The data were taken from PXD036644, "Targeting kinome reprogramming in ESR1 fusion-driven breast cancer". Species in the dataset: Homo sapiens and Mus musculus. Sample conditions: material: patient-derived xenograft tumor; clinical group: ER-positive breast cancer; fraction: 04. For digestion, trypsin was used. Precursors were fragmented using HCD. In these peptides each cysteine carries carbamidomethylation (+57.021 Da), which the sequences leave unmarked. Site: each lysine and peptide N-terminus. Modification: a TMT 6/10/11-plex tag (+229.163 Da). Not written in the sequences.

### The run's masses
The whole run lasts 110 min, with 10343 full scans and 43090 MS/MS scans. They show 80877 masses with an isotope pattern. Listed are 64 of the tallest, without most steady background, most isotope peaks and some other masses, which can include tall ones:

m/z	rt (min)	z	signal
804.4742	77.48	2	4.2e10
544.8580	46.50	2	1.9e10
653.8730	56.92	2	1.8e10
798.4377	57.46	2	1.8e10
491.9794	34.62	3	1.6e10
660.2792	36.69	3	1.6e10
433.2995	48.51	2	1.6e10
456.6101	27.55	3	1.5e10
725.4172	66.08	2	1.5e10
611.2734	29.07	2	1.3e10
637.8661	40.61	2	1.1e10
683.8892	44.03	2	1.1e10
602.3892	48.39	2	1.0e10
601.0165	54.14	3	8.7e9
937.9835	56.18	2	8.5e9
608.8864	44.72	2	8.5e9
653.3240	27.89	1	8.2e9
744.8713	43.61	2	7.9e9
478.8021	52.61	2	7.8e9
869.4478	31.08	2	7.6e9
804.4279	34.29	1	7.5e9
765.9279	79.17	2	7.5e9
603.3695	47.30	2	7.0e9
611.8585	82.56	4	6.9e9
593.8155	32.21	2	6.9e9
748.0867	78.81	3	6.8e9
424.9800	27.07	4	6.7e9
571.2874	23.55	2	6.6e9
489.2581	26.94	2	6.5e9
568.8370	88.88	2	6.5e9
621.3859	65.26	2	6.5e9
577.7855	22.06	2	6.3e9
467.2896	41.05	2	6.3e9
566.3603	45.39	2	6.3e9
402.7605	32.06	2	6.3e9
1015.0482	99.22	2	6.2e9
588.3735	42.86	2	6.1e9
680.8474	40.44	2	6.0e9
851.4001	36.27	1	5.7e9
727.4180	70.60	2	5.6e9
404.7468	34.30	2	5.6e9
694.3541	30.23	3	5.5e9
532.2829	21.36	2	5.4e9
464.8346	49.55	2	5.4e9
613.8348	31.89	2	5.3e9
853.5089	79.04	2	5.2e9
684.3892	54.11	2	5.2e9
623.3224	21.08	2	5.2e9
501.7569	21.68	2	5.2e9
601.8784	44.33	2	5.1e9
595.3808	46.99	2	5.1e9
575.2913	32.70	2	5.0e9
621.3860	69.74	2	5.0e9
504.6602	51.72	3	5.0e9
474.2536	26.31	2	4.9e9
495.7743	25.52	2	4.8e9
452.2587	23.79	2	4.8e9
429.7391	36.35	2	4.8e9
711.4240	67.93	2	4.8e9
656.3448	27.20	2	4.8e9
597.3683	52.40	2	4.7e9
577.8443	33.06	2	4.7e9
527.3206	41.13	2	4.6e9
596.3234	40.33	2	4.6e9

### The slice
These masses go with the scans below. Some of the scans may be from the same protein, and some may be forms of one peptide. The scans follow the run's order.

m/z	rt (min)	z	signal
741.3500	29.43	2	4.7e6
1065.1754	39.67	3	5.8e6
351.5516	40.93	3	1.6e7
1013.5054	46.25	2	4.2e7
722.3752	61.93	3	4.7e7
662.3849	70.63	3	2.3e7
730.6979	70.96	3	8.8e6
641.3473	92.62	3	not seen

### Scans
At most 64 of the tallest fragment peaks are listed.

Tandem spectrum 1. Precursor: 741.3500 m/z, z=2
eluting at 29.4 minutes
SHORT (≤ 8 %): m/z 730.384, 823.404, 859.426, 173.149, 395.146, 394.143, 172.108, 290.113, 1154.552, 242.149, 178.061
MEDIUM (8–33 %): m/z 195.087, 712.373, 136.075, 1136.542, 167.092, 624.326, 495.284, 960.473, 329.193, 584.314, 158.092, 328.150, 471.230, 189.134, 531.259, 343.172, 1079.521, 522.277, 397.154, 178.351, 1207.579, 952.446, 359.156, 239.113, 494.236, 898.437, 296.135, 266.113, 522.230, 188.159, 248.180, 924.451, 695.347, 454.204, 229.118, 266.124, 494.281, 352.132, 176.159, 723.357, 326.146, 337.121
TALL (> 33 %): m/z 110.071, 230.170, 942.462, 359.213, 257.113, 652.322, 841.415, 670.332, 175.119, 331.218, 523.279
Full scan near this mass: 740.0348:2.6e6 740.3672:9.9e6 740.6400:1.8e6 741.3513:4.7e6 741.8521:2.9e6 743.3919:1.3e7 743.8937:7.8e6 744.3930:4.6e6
Hits: no peptide assigned

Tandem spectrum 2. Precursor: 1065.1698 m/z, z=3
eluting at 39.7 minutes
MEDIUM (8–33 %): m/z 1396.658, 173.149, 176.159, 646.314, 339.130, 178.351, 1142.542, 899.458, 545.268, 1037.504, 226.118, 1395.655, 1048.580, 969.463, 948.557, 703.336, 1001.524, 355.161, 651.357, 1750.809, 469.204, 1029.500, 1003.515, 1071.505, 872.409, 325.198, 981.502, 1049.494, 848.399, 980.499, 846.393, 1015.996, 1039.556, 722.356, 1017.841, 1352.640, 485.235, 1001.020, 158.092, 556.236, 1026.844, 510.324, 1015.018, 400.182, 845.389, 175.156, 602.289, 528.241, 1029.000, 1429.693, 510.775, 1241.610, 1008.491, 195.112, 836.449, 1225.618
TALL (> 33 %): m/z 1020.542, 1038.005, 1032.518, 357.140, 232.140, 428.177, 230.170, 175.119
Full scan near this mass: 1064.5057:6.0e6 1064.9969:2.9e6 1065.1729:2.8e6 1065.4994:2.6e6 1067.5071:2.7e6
Hits:
1. ENYCLQAALVCLGMLCHSHAFAP[+15.9949]ER as its M+1 isotope (20%)
2. ENYCLQAALVCLGM[+15.9949]LCHSHAFAPER as its M+1 isotope (10%)
3. HFHTQACEGGRCEAGRYFLGTPQAGR as its M+1 isotope (10%)
4. something unlisted (60%)
Ions assigned for the leading candidate:
y1-NH3 158.09
y1 175.12
cleaved tag 230.17
y3-NH3 400.18
b6 1037.50
y9-H2O 1049.49
y20^2 1142.54

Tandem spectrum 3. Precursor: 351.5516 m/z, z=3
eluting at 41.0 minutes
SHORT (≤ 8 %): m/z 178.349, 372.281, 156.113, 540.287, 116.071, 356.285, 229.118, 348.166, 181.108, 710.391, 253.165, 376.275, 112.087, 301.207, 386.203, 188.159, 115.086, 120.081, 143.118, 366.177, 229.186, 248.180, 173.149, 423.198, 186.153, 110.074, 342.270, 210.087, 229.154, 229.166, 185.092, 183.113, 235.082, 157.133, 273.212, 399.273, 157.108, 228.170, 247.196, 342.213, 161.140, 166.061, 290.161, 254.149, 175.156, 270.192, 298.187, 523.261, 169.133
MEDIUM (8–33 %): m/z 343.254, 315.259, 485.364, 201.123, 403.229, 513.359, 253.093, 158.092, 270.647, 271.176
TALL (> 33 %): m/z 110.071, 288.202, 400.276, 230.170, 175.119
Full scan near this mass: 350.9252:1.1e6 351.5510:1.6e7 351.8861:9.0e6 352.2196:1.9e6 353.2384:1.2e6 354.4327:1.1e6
Hits:
1. IGLHDLR (99%)
Ions assigned:
imm(H) 110.07
imm(R-NH3) 112.09
y1-H2O 157.11
y1-NH3 158.09
y1 175.12
int(DL-CO) 201.12
int(DL) 229.12
cleaved tag 230.17
int(HD) 253.09
y2-H2O 270.19
y4^2 270.65
y2-NH3 271.18
y2 288.20
a1 315.26
b1 343.25
int(LHD) 366.18
a2 372.28
y3-NH3 386.20
b2 400.28
y3 403.23
int(GLHD) 423.20
a3 485.36
b3 513.36
y4-NH3 523.26
y4 540.29
y6 710.39

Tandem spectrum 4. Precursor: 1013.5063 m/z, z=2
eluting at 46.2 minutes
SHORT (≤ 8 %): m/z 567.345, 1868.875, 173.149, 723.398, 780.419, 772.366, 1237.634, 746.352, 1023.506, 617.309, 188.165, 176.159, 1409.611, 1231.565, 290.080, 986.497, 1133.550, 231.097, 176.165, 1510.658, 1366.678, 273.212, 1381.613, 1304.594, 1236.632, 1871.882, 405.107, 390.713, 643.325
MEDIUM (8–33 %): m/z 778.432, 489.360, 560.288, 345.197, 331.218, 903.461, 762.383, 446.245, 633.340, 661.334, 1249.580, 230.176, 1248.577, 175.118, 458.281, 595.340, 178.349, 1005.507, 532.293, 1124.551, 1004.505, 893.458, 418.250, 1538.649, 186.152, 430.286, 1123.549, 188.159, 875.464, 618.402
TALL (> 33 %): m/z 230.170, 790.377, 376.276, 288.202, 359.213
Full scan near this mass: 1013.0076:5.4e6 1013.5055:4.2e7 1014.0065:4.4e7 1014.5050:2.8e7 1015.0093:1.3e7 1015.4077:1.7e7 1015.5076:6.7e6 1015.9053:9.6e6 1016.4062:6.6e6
Hits:
1. ESNTELTEDCEIK (99%)
Ions assigned:
cleaved tag 230.17
int(TE) 231.10
int(CE) 290.08
a1 331.22
b1 359.21
y1 376.28
int(EDC) 405.11
a2 418.25
b2 446.25
y2 489.36
a3 532.29
b3 560.29
y3 618.40
a4 633.34
b4-H2O 643.33
b4 661.33
a5 762.38
b5-H2O 772.37
y4 778.43
b5 790.38
a6 875.46
y5 893.46
b6 903.46
b7-H2O 986.50
b7 1004.51
b7+i 1005.51
y7 1123.55
y7+i 1124.55
b8 1133.55
y8 1236.63
y8+i 1237.63
b9 1248.58
b9+i 1249.58

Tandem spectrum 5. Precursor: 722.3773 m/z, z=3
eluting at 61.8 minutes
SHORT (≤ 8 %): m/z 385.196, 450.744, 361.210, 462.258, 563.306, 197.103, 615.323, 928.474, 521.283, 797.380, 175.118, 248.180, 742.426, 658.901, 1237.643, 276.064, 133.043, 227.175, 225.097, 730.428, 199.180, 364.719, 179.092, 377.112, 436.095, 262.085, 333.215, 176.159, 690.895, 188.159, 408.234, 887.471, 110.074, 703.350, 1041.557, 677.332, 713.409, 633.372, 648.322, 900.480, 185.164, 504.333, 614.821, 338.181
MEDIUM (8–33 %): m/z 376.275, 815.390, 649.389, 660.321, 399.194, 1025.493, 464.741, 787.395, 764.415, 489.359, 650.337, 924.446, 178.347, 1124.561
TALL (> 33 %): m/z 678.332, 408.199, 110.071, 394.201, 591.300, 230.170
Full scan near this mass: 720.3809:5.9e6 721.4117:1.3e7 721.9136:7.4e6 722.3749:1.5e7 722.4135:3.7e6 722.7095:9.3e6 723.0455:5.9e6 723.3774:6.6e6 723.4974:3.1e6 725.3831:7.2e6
Hits:
1. MTESHLLVTCDCLK (99%)
Ions assigned:
imm(H) 110.07
imm(C(cam)) 133.04
int(SH-CO) 197.10
int(LL-CO) 199.18
int(SH) 225.10
int(LL) 227.18
cleaved tag 230.17
int(TC) 262.09
int(CD) 276.06
a1 333.22
int(SHL) 338.18
b1 361.21
y1 376.28
int(TCD) 377.11
b5-H2O^2 399.19
b5^2 408.20
int(CDC) 436.10
b2 462.26
b6^2 464.74
y2 489.36
b7^2 521.28
a3 563.31
b3 591.30
y3 649.39
a4 650.34
b4-H2O 660.32
b4 678.33
y4 764.42
a5 787.40
b5-H2O 797.38
b5 815.39
a6 900.48
y5 924.45
b6 928.47
y6 1025.49
b7 1041.56
y7 1124.56
y8 1237.64

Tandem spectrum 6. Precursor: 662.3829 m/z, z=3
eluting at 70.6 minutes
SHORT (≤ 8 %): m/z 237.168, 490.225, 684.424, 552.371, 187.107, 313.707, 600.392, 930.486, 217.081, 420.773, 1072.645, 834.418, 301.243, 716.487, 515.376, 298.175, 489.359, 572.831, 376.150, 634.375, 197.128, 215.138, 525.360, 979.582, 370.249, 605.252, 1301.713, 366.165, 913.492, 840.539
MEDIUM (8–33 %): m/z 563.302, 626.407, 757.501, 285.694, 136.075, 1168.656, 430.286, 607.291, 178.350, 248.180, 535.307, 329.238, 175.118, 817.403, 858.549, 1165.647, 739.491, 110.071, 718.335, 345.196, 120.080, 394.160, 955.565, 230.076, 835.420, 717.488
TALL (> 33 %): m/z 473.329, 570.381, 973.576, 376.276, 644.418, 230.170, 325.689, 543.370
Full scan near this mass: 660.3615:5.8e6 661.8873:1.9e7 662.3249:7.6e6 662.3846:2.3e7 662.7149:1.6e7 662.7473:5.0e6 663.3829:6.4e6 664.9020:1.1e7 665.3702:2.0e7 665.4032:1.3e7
Hits:
1. VTITLTDVNDNPPK (99%)
Ions assigned:
int(TI-H2O) 197.13
int(TI) 215.14
int(TD) 217.08
int(ND) 230.08
cleaved tag 230.17
y2^2 237.17
y3^2 285.69
a1 301.24
b1 329.24
y1 376.28
b2 430.29
y2 473.33
a3 515.38
b3-H2O 525.36
b3 543.37
y3-H2O 552.37
y3 570.38
b4-H2O 626.41
b4 644.42
y4 684.42
b5-H2O 739.49
b5 757.50
b6-H2O 840.54
b6 858.55
y6 913.49
b7-H2O 955.57
b7 973.58
b8 1072.65
b10 1301.71

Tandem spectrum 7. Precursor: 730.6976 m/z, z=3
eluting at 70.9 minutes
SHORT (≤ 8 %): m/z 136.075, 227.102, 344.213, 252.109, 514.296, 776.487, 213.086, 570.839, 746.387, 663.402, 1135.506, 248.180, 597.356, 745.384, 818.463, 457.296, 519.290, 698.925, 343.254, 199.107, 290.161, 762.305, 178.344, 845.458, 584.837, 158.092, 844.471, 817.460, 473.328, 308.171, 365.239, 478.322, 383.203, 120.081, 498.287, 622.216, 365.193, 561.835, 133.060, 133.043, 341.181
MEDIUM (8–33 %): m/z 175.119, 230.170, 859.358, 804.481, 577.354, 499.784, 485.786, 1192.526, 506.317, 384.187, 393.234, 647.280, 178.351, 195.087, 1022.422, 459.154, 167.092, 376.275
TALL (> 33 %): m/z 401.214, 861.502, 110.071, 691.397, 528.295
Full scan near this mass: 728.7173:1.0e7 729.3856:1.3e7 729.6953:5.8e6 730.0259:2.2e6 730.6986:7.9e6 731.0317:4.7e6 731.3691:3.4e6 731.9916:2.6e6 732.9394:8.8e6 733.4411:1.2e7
Hits:
1. YIANLGHGLYPDMDPER (99%)
Ions assigned:
imm(H) 110.07
imm(Y) 136.08
y1-NH3 158.09
int(GH-CO) 167.09
y1 175.12
int(GH) 195.09
int(PE-CO) 199.11
int(PD) 213.09
int(PE) 227.10
cleaved tag 230.17
int(GHG) 252.11
int(LGH) 308.17
int(LGHG) 365.19
a1 365.24
y3-H2O 383.20
y3-NH3 384.19
b1 393.23
y3 401.21
int(PDMD) 459.15
a2 478.32
b7^2 499.78
b2 506.32
b8-H2O^2 519.29
b8^2 528.30
b3 577.35
b9^2 584.84
y5 647.28
a4 663.40
b4 691.40
y6 762.31
a5 776.49
b5 804.48
b6-NH3 844.47
y7 859.36
b6 861.50
y8 1022.42
y9 1135.51
y10 1192.53

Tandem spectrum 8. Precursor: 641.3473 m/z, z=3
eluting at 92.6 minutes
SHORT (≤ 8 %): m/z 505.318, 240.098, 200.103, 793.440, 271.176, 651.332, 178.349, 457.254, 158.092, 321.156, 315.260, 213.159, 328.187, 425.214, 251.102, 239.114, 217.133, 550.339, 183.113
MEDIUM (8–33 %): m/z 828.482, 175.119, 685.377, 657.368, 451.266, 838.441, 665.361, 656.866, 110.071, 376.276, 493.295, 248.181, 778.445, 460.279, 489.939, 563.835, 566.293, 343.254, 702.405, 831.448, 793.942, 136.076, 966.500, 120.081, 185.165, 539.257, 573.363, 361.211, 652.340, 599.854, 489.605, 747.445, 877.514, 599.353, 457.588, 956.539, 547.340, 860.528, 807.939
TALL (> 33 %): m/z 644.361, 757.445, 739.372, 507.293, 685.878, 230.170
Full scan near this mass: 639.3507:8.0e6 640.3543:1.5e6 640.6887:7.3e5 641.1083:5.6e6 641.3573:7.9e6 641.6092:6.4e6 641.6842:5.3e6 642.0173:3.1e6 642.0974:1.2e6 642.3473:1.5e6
Hits:
1. IWDLAQQVSLNSYR (99%)
Ions assigned:
imm(Y) 136.08
y1-NH3 158.09
y1 175.12
cleaved tag 230.17
a1 315.26
y2-NH3 321.16
b1 343.25
y3 425.21
y4 539.26
b3 644.36
y5 652.34
y6 739.37
b4 757.45
b5 828.48
y7 838.44
b6 956.54
y8 966.50

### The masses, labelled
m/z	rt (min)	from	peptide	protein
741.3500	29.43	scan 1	not assigned	-
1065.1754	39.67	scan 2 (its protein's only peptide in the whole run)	ENYCLQAALVCLGMLCHSHAFAP[+15.9949]ER as its M+1 isotope (only a guess)	CDH11, if the peptide is right (rests on one peptide)
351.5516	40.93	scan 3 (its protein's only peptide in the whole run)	IGLHDLR	ABCC1 (or a close relative) (rests on one peptide)
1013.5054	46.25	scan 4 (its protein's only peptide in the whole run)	ESNTELTEDCEIK	Kng2 (rests on one peptide)
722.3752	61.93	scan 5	MTESHLLVTCDCLK	APPL1
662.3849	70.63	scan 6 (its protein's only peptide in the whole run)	VTITLTDVNDNPPK	CDH11 (rests on one peptide)
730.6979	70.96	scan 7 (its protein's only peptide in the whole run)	YIANLGHGLYPDMDPER	Urod (rests on one peptide)
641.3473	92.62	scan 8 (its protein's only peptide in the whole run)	IWDLAQQVSLNSYR	Wdr77 (rests on one peptide)